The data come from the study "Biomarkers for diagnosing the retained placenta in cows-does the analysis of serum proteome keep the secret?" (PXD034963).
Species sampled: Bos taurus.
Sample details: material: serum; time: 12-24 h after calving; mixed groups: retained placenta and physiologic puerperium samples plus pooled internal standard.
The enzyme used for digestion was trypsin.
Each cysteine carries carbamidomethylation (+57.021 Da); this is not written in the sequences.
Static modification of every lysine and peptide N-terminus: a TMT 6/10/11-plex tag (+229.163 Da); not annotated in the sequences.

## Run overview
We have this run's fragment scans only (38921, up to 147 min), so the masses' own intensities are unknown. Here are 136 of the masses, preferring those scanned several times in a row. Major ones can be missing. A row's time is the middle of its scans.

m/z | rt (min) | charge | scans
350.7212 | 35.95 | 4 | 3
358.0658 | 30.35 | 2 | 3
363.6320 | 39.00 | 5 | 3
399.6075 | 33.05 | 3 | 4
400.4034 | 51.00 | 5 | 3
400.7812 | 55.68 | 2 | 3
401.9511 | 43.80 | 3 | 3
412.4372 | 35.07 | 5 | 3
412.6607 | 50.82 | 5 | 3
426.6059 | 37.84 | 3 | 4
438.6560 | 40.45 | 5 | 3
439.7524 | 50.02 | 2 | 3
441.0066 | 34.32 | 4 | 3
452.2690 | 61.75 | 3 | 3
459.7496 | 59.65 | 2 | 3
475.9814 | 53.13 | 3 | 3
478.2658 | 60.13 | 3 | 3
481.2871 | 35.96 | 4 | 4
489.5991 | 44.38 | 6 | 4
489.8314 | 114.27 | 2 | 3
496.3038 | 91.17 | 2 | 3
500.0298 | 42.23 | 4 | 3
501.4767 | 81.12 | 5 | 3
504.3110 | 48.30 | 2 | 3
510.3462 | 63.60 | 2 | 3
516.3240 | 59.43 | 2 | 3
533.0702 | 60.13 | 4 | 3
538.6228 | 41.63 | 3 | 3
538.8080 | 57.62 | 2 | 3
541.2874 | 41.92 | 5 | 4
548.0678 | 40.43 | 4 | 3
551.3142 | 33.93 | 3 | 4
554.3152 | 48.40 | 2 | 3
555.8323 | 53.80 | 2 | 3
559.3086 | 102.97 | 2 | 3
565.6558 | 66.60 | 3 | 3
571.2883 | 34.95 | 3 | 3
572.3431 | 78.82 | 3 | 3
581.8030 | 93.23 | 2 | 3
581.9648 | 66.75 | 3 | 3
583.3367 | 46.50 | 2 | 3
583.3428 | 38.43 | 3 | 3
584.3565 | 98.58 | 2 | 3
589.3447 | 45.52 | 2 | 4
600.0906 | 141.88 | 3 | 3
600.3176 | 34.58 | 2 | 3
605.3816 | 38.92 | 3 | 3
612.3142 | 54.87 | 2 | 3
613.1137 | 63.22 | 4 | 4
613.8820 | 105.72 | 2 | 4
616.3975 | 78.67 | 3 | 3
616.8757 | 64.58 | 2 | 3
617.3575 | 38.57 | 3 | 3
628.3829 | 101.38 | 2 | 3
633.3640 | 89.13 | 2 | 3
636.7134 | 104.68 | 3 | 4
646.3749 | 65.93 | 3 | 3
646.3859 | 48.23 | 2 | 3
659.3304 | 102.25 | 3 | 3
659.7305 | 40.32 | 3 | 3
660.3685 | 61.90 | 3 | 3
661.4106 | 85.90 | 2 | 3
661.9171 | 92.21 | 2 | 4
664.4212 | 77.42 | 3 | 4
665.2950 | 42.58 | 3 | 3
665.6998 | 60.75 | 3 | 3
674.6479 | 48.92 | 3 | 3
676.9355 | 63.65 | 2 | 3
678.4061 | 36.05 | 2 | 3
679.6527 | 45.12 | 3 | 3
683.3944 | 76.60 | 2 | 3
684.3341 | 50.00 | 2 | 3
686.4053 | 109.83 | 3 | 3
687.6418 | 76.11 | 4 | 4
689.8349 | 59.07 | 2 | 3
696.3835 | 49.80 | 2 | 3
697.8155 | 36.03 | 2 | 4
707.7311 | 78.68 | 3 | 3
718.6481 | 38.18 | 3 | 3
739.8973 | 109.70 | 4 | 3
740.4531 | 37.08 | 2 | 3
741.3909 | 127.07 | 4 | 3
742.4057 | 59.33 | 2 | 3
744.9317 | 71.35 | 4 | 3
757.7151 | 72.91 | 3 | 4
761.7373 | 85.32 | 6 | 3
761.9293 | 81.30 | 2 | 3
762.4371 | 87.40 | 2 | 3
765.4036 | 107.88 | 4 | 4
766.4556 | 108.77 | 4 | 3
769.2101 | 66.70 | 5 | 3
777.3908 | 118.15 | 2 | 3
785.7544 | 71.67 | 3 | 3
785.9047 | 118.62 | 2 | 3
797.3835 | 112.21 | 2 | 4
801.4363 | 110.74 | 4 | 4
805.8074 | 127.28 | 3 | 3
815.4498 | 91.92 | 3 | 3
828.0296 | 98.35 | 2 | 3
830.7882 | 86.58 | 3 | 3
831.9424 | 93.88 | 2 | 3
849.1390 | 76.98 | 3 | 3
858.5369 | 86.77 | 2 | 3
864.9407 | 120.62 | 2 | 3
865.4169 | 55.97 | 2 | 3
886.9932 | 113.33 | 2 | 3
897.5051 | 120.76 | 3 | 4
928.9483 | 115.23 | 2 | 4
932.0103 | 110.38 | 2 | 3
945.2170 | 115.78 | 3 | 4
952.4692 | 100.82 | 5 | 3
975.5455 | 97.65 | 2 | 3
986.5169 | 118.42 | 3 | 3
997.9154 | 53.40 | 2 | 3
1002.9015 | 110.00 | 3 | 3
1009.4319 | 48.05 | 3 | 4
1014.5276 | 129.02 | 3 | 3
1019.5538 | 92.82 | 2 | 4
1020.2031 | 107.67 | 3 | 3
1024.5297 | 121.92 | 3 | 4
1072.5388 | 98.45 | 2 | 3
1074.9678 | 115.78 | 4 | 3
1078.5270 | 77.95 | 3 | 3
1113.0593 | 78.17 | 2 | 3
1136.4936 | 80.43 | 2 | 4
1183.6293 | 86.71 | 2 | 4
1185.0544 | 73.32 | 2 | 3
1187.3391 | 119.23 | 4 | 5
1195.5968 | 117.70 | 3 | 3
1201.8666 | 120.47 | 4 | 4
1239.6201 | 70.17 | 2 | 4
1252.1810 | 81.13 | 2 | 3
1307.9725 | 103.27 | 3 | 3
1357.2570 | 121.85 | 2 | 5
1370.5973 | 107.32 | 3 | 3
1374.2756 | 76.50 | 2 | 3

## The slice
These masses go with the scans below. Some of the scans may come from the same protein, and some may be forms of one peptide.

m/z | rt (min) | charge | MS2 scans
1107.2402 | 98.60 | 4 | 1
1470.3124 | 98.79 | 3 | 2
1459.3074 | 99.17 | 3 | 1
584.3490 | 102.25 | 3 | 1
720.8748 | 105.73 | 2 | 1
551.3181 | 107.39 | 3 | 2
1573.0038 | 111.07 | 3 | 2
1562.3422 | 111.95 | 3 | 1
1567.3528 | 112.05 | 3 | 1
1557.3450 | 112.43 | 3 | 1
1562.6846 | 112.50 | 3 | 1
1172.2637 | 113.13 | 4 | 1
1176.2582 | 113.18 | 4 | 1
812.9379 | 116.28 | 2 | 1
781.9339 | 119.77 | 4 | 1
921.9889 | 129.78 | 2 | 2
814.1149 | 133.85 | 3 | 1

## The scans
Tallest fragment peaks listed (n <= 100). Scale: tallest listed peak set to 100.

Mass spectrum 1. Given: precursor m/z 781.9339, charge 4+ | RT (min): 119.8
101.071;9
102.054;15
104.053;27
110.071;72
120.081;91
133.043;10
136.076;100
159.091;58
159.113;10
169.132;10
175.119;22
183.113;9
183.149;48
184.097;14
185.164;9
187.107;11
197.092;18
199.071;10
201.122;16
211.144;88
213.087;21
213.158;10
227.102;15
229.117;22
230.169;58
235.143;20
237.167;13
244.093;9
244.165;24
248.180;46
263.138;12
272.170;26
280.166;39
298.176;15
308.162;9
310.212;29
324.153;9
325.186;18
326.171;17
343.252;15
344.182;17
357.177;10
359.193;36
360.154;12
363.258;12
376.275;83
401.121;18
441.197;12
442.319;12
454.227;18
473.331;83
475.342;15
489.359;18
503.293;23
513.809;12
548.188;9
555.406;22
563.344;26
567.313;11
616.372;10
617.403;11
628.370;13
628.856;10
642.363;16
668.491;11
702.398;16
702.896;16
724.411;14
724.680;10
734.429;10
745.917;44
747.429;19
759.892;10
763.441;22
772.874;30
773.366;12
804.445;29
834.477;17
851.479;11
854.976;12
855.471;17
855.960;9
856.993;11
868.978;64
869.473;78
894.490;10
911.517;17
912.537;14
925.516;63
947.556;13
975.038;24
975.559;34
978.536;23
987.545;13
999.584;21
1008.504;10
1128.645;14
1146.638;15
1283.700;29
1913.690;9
Rank 1: NPNKNVMFSPLSVSMALAFLSLGAR isolated at M+2
Conf.: strong, 90%
What each peak is:
imm. M 104.053
imm. F 120.081
y1 175.119
intact tag 230.169
y5 503.293
b5 2+ 513.809
b6 2+ 563.344
y6 616.372
b7 2+ 628.856
b8 2+ 702.398
y14-H2O 2+ 702.896
b9 2+ 745.917
y7 763.441
y8 834.477
y17-H2O 2+ 851.479
b12 2+ 894.490
y9 947.556
b14-H2O 2+ 978.536
b14 2+ 987.545

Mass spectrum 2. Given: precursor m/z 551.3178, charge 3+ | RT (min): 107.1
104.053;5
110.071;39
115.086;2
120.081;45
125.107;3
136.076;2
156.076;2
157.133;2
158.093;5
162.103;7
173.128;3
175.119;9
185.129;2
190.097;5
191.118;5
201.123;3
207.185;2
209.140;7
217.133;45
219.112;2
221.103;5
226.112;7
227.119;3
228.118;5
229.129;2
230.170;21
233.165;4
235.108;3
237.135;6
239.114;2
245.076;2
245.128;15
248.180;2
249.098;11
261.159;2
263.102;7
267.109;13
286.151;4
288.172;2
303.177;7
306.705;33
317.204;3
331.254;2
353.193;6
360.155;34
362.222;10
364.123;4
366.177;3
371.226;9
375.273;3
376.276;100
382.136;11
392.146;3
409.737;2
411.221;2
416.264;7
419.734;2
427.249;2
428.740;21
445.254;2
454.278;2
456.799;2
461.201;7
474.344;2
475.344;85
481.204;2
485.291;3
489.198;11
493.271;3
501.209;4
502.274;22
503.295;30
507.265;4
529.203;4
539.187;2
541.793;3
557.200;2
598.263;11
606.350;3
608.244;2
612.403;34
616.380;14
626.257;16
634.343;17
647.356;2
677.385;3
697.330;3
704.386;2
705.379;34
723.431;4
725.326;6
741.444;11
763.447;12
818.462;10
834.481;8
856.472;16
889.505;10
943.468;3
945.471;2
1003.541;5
Rank 1: SVSMALAFLSLGAR
Conf.: very strong, 99%
What each peak is:
imm. M 104.053
imm. F 120.081
y1-NH3 158.093
y1 175.119
y2-NH3 229.129
intact tag 230.170
y3-NH3 286.151
y3 303.177
b1 317.204
int. LSLG 371.226
b2 416.264
b3-H2O 485.291
b3 503.295
a4 606.350
y6 616.380
b4 634.343
a5 677.385
b5 705.379
y7 763.447
b6 818.462
y8 834.481
b7 889.505

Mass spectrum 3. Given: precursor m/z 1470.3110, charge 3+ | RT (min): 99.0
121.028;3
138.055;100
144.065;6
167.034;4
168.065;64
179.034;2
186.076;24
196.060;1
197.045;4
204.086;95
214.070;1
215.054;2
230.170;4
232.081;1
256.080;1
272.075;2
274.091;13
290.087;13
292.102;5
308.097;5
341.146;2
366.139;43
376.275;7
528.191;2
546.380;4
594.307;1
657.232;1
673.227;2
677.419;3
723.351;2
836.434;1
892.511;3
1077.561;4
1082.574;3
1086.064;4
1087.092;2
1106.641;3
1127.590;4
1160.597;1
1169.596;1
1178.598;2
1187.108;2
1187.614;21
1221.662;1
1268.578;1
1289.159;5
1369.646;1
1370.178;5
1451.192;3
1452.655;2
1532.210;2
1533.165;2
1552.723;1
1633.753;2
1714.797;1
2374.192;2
Rank 1: SNYELNDTLSQMGIK with an N-glycan of about 2238 Da, composition not settled
Conf.: strong, 90%
What each peak is:
ox HexNAc fragment 138.055
ox HexNAc fragment 144.065
ox HexNAc-2H2O 168.065
ox HexNAc-H2O 186.076
ox HexNAc 204.086
intact tag 230.170
ox NeuAc-H2O 274.091
ox NeuAc 292.102
ox HexHexNAc 366.139
y1 376.275
ox Hex2HexNAc 528.191
y3 546.380
b3 594.307
ox HexHexNAcNeuAc 657.232
y4 677.419
b4 723.351
b5 836.434
y6 892.511
Y0 2+ 1086.064
y8 1106.641
Y1 2+ 1187.614
y9 1221.662
Y2 2+ 1289.159
Y3 2+ 1370.178
Y4 2+ 1451.192

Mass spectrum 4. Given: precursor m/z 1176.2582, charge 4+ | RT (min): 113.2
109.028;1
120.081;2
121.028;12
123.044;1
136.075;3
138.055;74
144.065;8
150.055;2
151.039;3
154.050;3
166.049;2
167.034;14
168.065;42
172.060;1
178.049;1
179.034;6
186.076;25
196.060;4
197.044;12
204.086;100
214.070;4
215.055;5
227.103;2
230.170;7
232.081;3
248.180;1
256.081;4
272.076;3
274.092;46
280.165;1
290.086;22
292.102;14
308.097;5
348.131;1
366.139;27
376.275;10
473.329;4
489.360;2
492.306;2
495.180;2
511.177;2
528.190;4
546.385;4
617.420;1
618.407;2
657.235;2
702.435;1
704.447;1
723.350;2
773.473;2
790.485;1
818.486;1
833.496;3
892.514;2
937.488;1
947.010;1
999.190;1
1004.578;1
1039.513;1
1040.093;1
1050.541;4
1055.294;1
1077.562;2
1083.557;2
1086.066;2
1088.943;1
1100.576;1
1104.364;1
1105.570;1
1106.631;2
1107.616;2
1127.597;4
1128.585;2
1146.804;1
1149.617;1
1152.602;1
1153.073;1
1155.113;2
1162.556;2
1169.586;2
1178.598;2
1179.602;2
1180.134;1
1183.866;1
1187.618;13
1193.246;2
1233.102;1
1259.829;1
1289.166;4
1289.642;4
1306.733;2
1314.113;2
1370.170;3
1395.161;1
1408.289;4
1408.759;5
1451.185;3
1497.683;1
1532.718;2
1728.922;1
Rank 1: SNYELNDTLSQMGIK with an N-glycan of about 2530 Da, composition not settled, taking the precursor as the M+1 isotope peak
Conf.: strong, 90%
What each peak is:
imm. Y 136.075
ox HexNAc fragment 138.055
ox HexNAc fragment 144.065
ox HexNAc-2H2O 168.065
ox HexNAc-H2O 186.076
ox HexNAc 204.086
intact tag 230.170
ox NeuAc-H2O 274.092
ox NeuAc 292.102
ox HexHexNAc 366.139
y1 376.275
y2 489.360
ox Hex2HexNAc 528.190
y3 546.385
ox HexHexNAcNeuAc 657.235
b4 723.350
y6 892.514
Y0 2+ 1086.066
y8 1106.631
Y1 2+ 1187.618
Y2 2+ 1289.166
Y3 2+ 1370.170

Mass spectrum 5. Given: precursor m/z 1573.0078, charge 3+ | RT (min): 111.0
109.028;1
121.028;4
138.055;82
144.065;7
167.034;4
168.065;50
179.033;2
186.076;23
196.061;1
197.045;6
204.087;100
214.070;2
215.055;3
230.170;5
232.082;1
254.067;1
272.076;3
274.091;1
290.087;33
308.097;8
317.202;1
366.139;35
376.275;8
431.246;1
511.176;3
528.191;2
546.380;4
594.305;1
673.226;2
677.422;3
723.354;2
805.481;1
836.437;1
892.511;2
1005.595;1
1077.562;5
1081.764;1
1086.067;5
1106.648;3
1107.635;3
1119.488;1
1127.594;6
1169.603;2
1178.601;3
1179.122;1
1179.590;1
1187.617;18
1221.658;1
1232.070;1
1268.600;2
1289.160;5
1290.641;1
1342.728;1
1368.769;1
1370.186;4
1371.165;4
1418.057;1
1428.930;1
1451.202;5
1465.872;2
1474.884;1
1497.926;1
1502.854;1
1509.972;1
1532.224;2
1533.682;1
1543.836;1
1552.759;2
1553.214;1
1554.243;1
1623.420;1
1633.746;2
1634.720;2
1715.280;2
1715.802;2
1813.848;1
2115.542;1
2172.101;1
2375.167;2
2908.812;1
Rank 1: SNYELN(+2543.85)DTLSQMGIK isolated at M+2
Conf.: strong, 90%
What each peak is:
ox HexNAc fragment 138.055
ox HexNAc fragment 144.065
ox HexNAc-2H2O 168.065
ox HexNAc-H2O 186.076
ox HexNAc 204.087
intact tag 230.170
ox NeuGc-H2O 290.087
ox NeuGc 308.097
b1 317.202
ox HexHexNAc 366.139
y1 376.275
b2 431.246
ox Hex2HexNAc 528.191
y3 546.380
b3 594.305
y4 677.422
b4 723.354
y5 805.481
b5 836.437
y6 892.511
y7 1005.595
Y0 2+ 1086.067
y8 1106.648
Y1 2+ 1187.617
y9 1221.658
Y2 2+ 1289.160
Y3 2+ 1370.186
Y4 2+ 1451.202
Y5 2+ 1532.224

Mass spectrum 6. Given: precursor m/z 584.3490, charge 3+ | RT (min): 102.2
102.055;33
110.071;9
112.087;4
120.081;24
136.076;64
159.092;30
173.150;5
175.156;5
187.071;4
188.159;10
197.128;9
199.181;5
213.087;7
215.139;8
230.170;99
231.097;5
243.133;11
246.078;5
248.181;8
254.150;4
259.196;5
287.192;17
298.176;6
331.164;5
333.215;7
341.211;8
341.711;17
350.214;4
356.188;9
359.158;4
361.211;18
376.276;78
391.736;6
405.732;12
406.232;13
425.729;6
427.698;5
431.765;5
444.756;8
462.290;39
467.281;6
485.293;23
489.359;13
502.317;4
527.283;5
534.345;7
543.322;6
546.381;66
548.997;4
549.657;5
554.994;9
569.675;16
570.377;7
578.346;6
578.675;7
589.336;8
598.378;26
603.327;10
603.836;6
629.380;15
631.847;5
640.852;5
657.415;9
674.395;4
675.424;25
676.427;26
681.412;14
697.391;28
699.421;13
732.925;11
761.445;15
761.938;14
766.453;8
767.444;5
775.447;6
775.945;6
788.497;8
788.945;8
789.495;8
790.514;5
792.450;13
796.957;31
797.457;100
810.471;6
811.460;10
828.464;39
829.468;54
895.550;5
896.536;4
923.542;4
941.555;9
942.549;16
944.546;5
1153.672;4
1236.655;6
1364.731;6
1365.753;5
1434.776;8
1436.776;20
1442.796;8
Rank 1: none found

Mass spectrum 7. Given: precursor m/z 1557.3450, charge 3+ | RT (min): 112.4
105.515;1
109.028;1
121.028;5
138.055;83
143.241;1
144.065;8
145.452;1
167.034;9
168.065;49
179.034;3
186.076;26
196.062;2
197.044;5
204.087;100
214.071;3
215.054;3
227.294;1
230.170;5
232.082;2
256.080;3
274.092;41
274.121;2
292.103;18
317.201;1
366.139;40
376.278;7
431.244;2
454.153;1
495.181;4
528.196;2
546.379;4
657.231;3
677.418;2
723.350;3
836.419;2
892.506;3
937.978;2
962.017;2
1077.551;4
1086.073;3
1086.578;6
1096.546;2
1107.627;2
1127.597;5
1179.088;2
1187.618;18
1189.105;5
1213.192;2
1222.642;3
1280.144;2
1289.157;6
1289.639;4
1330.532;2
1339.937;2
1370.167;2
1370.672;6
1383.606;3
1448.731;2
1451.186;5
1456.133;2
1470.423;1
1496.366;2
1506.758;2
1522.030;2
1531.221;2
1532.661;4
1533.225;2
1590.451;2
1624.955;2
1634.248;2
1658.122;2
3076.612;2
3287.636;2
Rank 1: SNYELNDTLSQMGIK carrying about 2499 Da of N-glycan of unsettled composition
Conf.: strong, 90%
What each peak is:
ox HexNAc fragment 138.055
ox HexNAc fragment 144.065
ox HexNAc-2H2O 168.065
ox HexNAc-H2O 186.076
ox HexNAc 204.087
intact tag 230.170
b1 317.201
ox HexHexNAc 366.139
y1 376.278
b2 431.244
ox Hex2HexNAc 528.196
y3 546.379
y4 677.418
b4 723.350
b5 836.419
y6 892.506
Y0 2+ 1086.073
Y0 2+ M+1 1086.578
Y1 2+ 1187.618
Y2 2+ 1289.157
Y3 2+ 1370.167
Y3 2+ M+1 1370.672
Y4 2+ 1451.186

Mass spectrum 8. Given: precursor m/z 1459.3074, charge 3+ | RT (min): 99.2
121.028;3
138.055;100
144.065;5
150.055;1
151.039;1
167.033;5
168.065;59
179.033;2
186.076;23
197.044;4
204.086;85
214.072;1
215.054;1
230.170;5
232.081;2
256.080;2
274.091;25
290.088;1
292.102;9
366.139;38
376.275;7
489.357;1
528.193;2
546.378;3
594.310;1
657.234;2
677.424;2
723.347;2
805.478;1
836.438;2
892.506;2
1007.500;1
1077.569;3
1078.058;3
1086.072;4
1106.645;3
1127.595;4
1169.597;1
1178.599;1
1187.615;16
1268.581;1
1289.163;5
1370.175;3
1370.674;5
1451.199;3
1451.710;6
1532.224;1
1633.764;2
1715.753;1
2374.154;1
Rank 1: SNYELN(+2204.77)DTLSQMGIK
Conf.: strong, 90%
What each peak is:
ox HexNAc fragment 138.055
ox HexNAc fragment 144.065
ox HexNAc-2H2O 168.065
ox HexNAc-H2O 186.076
ox HexNAc 204.086
intact tag 230.170
ox NeuAc-H2O 274.091
ox NeuAc 292.102
ox HexHexNAc 366.139
y1 376.275
y2 489.357
ox Hex2HexNAc 528.193
y3 546.378
b3 594.310
ox HexHexNAcNeuAc 657.234
y4 677.424
b4 723.347
y5 805.478
b5 836.438
y6 892.506
Y0 2+ 1086.072
y8 1106.645
Y1 2+ 1187.615
Y2 2+ 1289.163
Y3 2+ 1370.175
Y3 2+ M+1 1370.674
Y4 2+ 1451.199
Y4 2+ M+1 1451.710
Y5 2+ 1532.224

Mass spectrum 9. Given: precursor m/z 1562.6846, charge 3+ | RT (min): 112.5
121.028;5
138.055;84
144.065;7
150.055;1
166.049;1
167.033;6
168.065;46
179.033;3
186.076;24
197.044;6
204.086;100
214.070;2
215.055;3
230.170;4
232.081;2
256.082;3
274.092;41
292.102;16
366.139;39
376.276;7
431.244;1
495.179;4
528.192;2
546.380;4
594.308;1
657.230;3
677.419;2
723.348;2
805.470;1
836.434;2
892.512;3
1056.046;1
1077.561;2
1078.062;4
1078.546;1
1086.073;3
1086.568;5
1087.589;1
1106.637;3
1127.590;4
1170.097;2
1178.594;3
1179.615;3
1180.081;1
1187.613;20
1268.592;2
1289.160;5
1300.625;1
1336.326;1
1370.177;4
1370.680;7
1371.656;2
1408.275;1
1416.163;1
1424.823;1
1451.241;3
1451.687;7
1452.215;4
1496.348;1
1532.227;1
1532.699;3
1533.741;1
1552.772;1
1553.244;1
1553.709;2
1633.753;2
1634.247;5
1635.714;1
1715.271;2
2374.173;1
Rank 1: SNYELNDTLSQMGIK, glycosylated (about 2515 Da of glycan, composition uncertain)
Conf.: strong, 90%
What each peak is:
ox HexNAc fragment 138.055
ox HexNAc fragment 144.065
ox HexNAc-2H2O 168.065
ox HexNAc-H2O 186.076
ox HexNAc 204.086
intact tag 230.170
ox HexHexNAc 366.139
y1 376.276
b2 431.244
ox Hex2HexNAc 528.192
y3 546.380
b3 594.308
y4 677.419
b4 723.348
y5 805.470
b5 836.434
y6 892.512
Y0 2+ 1086.073
Y0 2+ M+1 1086.568
y8 1106.637
Y1 2+ 1187.613
Y2 2+ 1289.160
Y3 2+ 1370.177
Y3 2+ M+1 1370.680
Y5 2+ 1532.227

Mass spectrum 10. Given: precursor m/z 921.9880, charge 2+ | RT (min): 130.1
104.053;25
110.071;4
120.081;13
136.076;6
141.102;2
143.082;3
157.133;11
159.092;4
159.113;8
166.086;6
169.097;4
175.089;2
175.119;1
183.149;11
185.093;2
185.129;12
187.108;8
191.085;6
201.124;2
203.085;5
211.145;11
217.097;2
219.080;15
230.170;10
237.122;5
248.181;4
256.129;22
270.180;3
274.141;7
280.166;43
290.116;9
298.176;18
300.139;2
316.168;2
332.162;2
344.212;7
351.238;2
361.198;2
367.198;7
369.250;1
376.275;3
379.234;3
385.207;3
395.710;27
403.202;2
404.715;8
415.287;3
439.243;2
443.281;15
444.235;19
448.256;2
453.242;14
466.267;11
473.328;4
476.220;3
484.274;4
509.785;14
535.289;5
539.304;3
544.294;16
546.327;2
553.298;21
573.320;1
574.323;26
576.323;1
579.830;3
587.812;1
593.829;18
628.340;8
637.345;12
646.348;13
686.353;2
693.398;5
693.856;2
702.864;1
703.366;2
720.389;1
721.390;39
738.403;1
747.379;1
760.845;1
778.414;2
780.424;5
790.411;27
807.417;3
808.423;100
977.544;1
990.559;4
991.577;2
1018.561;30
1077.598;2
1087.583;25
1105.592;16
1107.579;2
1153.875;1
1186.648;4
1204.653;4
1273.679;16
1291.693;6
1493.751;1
Rank 1: NVMFSPLSVSMALAF
Conf.: very strong, 99%
What each peak is:
imm. M 104.053
imm. F 120.081
int. AL-CO 157.133
int. SV-CO 159.113
y1 166.086
int. SV-H2O 169.097
int. MA-CO 175.089
int. PL-CO 183.149
int. SP 185.093
int. AL 185.129
int. SV 187.108
int. SM-CO 191.085
int. LS 201.124
int. MA 203.085
int. PL 211.145
int. SM 219.080
intact tag 230.170
y2 237.122
int. SVS-H2O 256.129
int. SVS 274.141
int. SPL-H2O 280.166
int. SMA 290.116
int. SPL 298.176
int. MAL 316.168
int. FSP 332.162
b1 344.212
int. SPLS 385.207
int. SMAL 403.202
a2 415.287
b2 443.281
int. PLSVS 484.274
a3 546.327
b3 574.323
a4 693.398
b4 721.390
a5 780.424
b5-H2O 790.411
b5 808.423
a7 990.559
b7 1018.561
a8 1077.598
b8-H2O 1087.583
b8 1105.592
b9-H2O 1186.648
b9 1204.653
b10-H2O 1273.679
b10 1291.693

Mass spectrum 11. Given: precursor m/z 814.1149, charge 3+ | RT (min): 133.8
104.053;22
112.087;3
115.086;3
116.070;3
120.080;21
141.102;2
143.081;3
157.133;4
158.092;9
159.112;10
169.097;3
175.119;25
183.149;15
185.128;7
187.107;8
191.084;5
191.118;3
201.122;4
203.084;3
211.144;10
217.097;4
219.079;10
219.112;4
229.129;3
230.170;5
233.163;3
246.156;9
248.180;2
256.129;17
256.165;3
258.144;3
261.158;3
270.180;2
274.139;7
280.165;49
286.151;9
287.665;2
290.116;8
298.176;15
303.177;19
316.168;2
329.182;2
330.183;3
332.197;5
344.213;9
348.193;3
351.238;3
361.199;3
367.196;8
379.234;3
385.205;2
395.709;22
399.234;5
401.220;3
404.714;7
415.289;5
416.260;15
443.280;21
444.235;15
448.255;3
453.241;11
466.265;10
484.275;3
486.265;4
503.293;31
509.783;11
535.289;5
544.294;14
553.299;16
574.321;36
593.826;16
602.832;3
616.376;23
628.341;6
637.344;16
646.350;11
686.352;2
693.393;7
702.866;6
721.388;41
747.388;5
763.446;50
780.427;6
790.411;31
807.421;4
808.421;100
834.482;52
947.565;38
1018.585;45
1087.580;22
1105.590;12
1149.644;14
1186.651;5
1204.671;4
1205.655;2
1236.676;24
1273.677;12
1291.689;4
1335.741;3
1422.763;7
Against scan 10, this peptide measures about 597.36 Da heavier. The peaks in common include that scan's b1, b2, b3, b4, b5, b8 and b10. Shifted by that mass: that scan's y1 to 763.446 (y7 here), y2 to 834.482 (y8 here).
Rank 1: NVMFSPLSVSMALAFLSLGAR
Conf.: very strong, 99%
What each peak is:
imm. M 104.053
imm. R-NH3 112.087
imm. F 120.080
int. AL-CO 157.133
y1-NH3 158.092
int. SV-CO 159.112
int. SV-H2O 169.097
y1 175.119
int. PL-CO 183.149
int. AL 185.128
int. SV 187.107
int. SM-CO 191.084
int. AF-CO 191.118
int. LS 201.122
int. MA 203.084
int. PL 211.144
int. SM 219.079
int. AF 219.112
y2-NH3 229.129
intact tag 230.170
int. FL-CO 233.163
y2 246.156
int. SVS-H2O 256.129
int. ALA 256.165
int. SLG 258.144
int. FL 261.158
int. SVS 274.139
int. SPL-H2O 280.165
y3-NH3 286.151
int. SMA 290.116
int. SPL 298.176
y3 303.177
int. MAL 316.168
int. SLGA 329.182
int. FLS-H2O 330.183
int. LAF 332.197
b1 344.213
int. FLS 348.193
int. SPLS 385.205
y4-NH3 399.234
a2 415.289
y4 416.260
b2 443.280
int. PLSVS 484.275
y5-NH3 486.265
y5 503.293
b3 574.321
y6 616.376
a4 693.393
b4 721.388
y7 763.446
a5 780.427
b5-H2O 790.411
b5 808.421
y8 834.482
y9 947.565
b8-H2O 1087.580
b8 1105.590
y11 1149.644
b9-H2O 1186.651
y12 1236.676
b10-H2O 1273.677
b10 1291.689
y13 1335.741
y14 1422.763

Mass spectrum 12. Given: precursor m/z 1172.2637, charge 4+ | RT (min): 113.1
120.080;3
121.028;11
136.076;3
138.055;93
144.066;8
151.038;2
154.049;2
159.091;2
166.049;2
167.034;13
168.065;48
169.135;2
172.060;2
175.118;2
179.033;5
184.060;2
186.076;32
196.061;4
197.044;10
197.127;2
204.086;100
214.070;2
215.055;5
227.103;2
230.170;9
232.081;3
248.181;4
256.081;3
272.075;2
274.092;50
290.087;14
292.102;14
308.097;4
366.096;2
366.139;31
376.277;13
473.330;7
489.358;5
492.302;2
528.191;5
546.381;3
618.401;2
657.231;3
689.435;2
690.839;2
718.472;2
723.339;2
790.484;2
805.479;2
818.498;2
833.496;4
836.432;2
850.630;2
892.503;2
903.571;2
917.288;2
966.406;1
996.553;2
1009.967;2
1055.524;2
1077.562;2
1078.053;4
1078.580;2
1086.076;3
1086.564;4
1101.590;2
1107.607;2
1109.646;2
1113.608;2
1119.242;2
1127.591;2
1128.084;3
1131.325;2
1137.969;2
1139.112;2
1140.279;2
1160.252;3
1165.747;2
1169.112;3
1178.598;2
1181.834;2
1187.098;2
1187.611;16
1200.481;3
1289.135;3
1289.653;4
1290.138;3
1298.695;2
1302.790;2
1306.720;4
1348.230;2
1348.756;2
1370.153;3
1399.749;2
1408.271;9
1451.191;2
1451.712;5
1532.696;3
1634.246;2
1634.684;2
Rank 1: SNYELNDTLSQMGIK with an N-glycan of about 2515 Da, composition not settled
Conf.: strong, 90%
What each peak is:
imm. Y 136.076
ox HexNAc fragment 138.055
ox HexNAc fragment 144.066
ox HexNAc-2H2O 168.065
ox HexNAc-H2O 186.076
ox HexNAc 204.086
intact tag 230.170
ox HexHexNAc 366.139
y1 376.277
y2 489.358
ox Hex2HexNAc 528.191
y3 546.381
y5 805.479
b5 836.432
y6 892.503
Y0 2+ 1086.076
Y1 2+ 1187.611
Y2 2+ 1289.135
Y4 2+ 1451.191

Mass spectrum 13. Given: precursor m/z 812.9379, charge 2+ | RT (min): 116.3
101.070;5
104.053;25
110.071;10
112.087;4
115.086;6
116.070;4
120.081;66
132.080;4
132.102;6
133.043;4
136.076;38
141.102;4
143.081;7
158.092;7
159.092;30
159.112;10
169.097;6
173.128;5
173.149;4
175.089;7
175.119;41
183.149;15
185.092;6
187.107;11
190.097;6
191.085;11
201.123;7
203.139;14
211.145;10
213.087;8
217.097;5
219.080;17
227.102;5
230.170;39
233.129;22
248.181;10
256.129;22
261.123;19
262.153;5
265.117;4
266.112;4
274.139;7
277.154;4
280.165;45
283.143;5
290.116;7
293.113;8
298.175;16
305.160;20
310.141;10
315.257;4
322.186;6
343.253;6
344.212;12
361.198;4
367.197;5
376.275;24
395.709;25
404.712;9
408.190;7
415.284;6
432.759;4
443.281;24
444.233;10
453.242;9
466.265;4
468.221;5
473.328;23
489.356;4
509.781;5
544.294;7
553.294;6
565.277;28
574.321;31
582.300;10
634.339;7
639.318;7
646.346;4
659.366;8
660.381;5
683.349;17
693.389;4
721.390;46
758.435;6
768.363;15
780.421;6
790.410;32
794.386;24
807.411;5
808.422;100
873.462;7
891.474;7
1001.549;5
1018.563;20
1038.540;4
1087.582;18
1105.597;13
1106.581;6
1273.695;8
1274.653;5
Against scan 10, this peptide measures about 218.10 Da lighter. The peaks in common include that scan's b1, b2, b3, b4, b5, b7 and b8.
Rank 1: NVMFSPLSVSMAL
Conf.: very strong, 99%
What each peak is:
imm. M 104.053
imm. F 120.081
y1 132.102
y2 203.139
intact tag 230.170
int. SVS-H2O 256.129
int. SVS 274.139
int. SPL-H2O 280.165
int. SMA 290.116
int. SPL 298.175
b1 344.212
a2 415.284
b2 443.281
b3 574.321
b4 721.390
b5-H2O 790.410
b5 808.422
b7 1018.563
b8-H2O 1087.582
b8 1105.597
b10-NH3 1274.653

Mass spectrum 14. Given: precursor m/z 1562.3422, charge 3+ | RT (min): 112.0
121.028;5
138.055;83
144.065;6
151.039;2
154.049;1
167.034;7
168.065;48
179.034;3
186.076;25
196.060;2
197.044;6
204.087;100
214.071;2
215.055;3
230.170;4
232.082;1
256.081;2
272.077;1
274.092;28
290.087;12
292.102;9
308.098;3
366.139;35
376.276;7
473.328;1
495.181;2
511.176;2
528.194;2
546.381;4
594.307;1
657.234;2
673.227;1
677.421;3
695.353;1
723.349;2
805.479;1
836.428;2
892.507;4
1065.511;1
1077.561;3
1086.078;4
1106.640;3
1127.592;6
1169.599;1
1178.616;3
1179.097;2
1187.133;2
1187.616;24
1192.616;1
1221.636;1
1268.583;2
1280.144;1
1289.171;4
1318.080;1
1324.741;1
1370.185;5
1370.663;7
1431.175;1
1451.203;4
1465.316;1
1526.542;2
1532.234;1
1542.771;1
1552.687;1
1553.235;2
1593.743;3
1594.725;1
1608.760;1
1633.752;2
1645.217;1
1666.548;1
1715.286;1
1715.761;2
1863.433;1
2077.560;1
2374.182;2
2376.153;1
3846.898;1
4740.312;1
Rank 1: SNYELN(+2511.86)DTLSQMGIK isolated at M+2
Conf.: strong, 90%
What each peak is:
ox HexNAc fragment 138.055
ox HexNAc fragment 144.065
ox HexNAc-2H2O 168.065
ox HexNAc-H2O 186.076
ox HexNAc 204.087
intact tag 230.170
ox NeuAc-H2O 274.092
ox NeuGc-H2O 290.087
ox NeuAc 292.102
ox NeuGc 308.098
ox HexHexNAc 366.139
y1 376.276
ox Hex2HexNAc 528.194
y3 546.381
b3 594.307
ox HexHexNAcNeuAc 657.234
y4 677.421
a4 695.353
b4 723.349
y5 805.479
b5 836.428
y6 892.507
b7 1065.511
Y0 2+ 1086.078
y8 1106.640
Y1 2+ 1187.616
Y3 2+ 1370.185
Y4 2+ 1451.203
Y5 2+ 1532.234
b12-NH3 1608.760

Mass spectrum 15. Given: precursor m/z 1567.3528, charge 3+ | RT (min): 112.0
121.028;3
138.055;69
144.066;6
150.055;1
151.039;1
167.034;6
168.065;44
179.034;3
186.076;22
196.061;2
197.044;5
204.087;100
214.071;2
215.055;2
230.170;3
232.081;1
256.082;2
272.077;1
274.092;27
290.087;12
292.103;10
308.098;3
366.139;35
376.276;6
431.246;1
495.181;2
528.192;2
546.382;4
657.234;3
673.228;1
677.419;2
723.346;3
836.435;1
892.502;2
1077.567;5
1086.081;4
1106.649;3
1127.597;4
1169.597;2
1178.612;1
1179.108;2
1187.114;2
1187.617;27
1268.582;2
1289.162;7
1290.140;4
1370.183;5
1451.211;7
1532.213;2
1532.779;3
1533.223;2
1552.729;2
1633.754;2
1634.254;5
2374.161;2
Rank 1: SNYELNDTLSQMGIK plus an N-glycan near 2529 Da; its composition is open
Conf.: strong, 90%
What each peak is:
ox HexNAc fragment 138.055
ox HexNAc fragment 144.066
ox HexNAc-2H2O 168.065
ox HexNAc-H2O 186.076
ox HexNAc 204.087
intact tag 230.170
ox NeuAc-H2O 274.092
ox NeuAc 292.103
ox HexHexNAc 366.139
y1 376.276
b2 431.246
ox Hex2HexNAc 528.192
y3 546.382
ox HexHexNAcNeuAc 657.234
y4 677.419
b4 723.346
b5 836.435
y6 892.502
Y0 2+ 1086.081
y8 1106.649
Y1 2+ 1187.617
Y2 2+ 1289.162
Y3 2+ 1370.183
Y4 2+ 1451.211
Y5 2+ 1532.213

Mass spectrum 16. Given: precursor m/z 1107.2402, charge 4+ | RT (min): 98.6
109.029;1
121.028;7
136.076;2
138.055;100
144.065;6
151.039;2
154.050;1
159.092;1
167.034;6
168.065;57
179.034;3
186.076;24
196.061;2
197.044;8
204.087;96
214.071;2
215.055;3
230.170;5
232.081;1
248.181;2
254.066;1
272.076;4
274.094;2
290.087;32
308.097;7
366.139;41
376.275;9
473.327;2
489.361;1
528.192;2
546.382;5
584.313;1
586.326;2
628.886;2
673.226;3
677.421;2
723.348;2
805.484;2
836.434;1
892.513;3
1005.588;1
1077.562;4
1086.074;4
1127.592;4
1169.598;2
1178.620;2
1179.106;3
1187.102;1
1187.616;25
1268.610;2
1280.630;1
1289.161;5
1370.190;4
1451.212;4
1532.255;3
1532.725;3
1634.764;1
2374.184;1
Rank 1: SNYELN(+2253.78)DTLSQMGIK isolated at M+1
Conf.: strong, 90%
What each peak is:
imm. Y 136.076
ox HexNAc fragment 138.055
ox HexNAc fragment 144.065
ox HexNAc-2H2O 168.065
ox HexNAc-H2O 186.076
ox HexNAc 204.087
intact tag 230.170
ox NeuGc-H2O 290.087
ox NeuGc 308.097
ox HexHexNAc 366.139
y1 376.275
y2 489.361
ox Hex2HexNAc 528.192
y3 546.382
y4 677.421
b4 723.348
y5 805.484
b5 836.434
y6 892.513
y7 1005.588
Y0 2+ 1086.074
Y1 2+ 1187.616
Y2 2+ 1289.161
Y3 2+ 1370.190
Y4 2+ 1451.212
Y5 2+ 1532.255
Y1 2374.184

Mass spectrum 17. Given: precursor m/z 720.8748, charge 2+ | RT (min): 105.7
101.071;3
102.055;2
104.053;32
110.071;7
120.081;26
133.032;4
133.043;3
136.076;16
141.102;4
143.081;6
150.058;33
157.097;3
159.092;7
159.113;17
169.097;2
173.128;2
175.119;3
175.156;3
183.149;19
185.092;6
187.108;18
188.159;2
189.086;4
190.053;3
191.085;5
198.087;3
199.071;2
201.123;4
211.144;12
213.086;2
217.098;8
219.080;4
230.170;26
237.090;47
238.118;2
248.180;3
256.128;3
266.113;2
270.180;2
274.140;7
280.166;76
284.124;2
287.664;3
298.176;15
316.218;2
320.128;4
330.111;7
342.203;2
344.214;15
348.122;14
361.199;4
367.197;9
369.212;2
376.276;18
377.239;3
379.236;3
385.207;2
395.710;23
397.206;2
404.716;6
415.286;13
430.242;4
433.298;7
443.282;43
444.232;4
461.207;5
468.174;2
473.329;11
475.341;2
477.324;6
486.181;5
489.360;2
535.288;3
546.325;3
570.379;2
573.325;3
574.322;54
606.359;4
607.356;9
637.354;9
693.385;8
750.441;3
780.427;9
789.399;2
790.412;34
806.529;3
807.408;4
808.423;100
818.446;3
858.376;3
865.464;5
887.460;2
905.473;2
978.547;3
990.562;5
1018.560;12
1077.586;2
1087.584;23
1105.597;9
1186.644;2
Compared with scan 13, the neutral mass is about 184.13 Da lighter. The peaks in common include that scan's b1, b2, b3, b5, b7 and b8.
Rank 1: NVMFSPLSVSM
Conf.: very strong, 99%
What each peak is:
imm. M 104.053
imm. F 120.081
y1 150.058
int. SP-CO 157.097
int. SV-CO 159.113
int. SV-H2O 169.097
int. LS-CO 173.128
int. PL-CO 183.149
int. SP 185.092
int. SV 187.108
int. LS 201.123
int. PL 211.144
y2-H2O 219.080
intact tag 230.170
y2 237.090
int. SVS-H2O 256.128
int. SVS 274.140
int. SPL-H2O 280.166
int. SPL 298.176
a1 316.218
b1 344.214
int. SPLS 385.207
a2 415.286
b2 443.282
a3 546.325
b3 574.322
a5 780.427
b5-H2O 790.412
b5 808.423
b6-H2O 887.460
b6 905.473
a7 990.562
b7 1018.560
b8-H2O 1087.584
b8 1105.597
b9-H2O 1186.644

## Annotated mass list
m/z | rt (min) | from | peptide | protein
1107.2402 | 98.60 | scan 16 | SNYELN(+2253.78)DTLSQMGIK isolated at M+1 | SERPINA3-3 (or a close relative)
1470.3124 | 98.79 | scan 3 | SNYELNDTLSQMGIK plus an N-glycan near 2238 Da; its composition is open | SERPINA3-3 (or a close relative)
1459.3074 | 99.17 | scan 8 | SNYELN(+2204.77)DTLSQMGIK | SERPINA3-3 (or a close relative)
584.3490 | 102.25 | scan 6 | unassigned | -
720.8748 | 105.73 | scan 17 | NVMFSPLSVSM | SERPINA3-3 (or a close relative)
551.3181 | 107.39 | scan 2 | SVSMALAFLSLGAR | SERPINA3-3 (or a close relative)
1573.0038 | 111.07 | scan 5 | SNYELN(+2543.85)DTLSQMGIK isolated at M+2 | SERPINA3-3 (or a close relative)
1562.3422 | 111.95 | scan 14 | SNYELN(+2511.86)DTLSQMGIK isolated at M+2 | SERPINA3-3 (or a close relative)
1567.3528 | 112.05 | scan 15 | SNYELNDTLSQMGIK carrying about 2529 Da of N-glycan of unsettled composition | SERPINA3-3 (or a close relative)
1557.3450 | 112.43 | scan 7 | SNYELNDTLSQMGIK with an N-glycan of about 2499 Da, composition not settled | SERPINA3-3 (or a close relative)
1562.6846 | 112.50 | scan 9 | SNYELNDTLSQMGIK plus an N-glycan near 2515 Da; its composition is open | SERPINA3-3 (or a close relative)
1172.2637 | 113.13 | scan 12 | SNYELNDTLSQMGIK carrying about 2515 Da of N-glycan of unsettled composition | SERPINA3-3 (or a close relative)
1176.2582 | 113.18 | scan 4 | SNYELNDTLSQMGIK carrying about 2530 Da of N-glycan of unsettled composition, taking the precursor as the M+1 isotope peak | SERPINA3-3 (or a close relative)
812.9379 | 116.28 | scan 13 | NVMFSPLSVSMAL | SERPINA3-3 (or a close relative)
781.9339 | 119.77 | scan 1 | NPNKNVMFSPLSVSMALAFLSLGAR isolated at M+2 | SERPINA3-3 (or a close relative)
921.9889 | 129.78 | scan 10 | NVMFSPLSVSMALAF | SERPINA3-3 (or a close relative)
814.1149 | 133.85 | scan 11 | NVMFSPLSVSMALAFLSLGAR | SERPINA3-3 (or a close relative)

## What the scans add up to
- Scans 1, 2, 3, 4, 5, 7, 8, 9, 10, 11, 12, 13, 14, 15, 16 and 17: 7 peptides of Serpin A3-3 (SERPINA3-3, Q3ZEJ6). These scans cover residues 62-86 and 313-327 of its 411 residues. Each could also come from a close relative.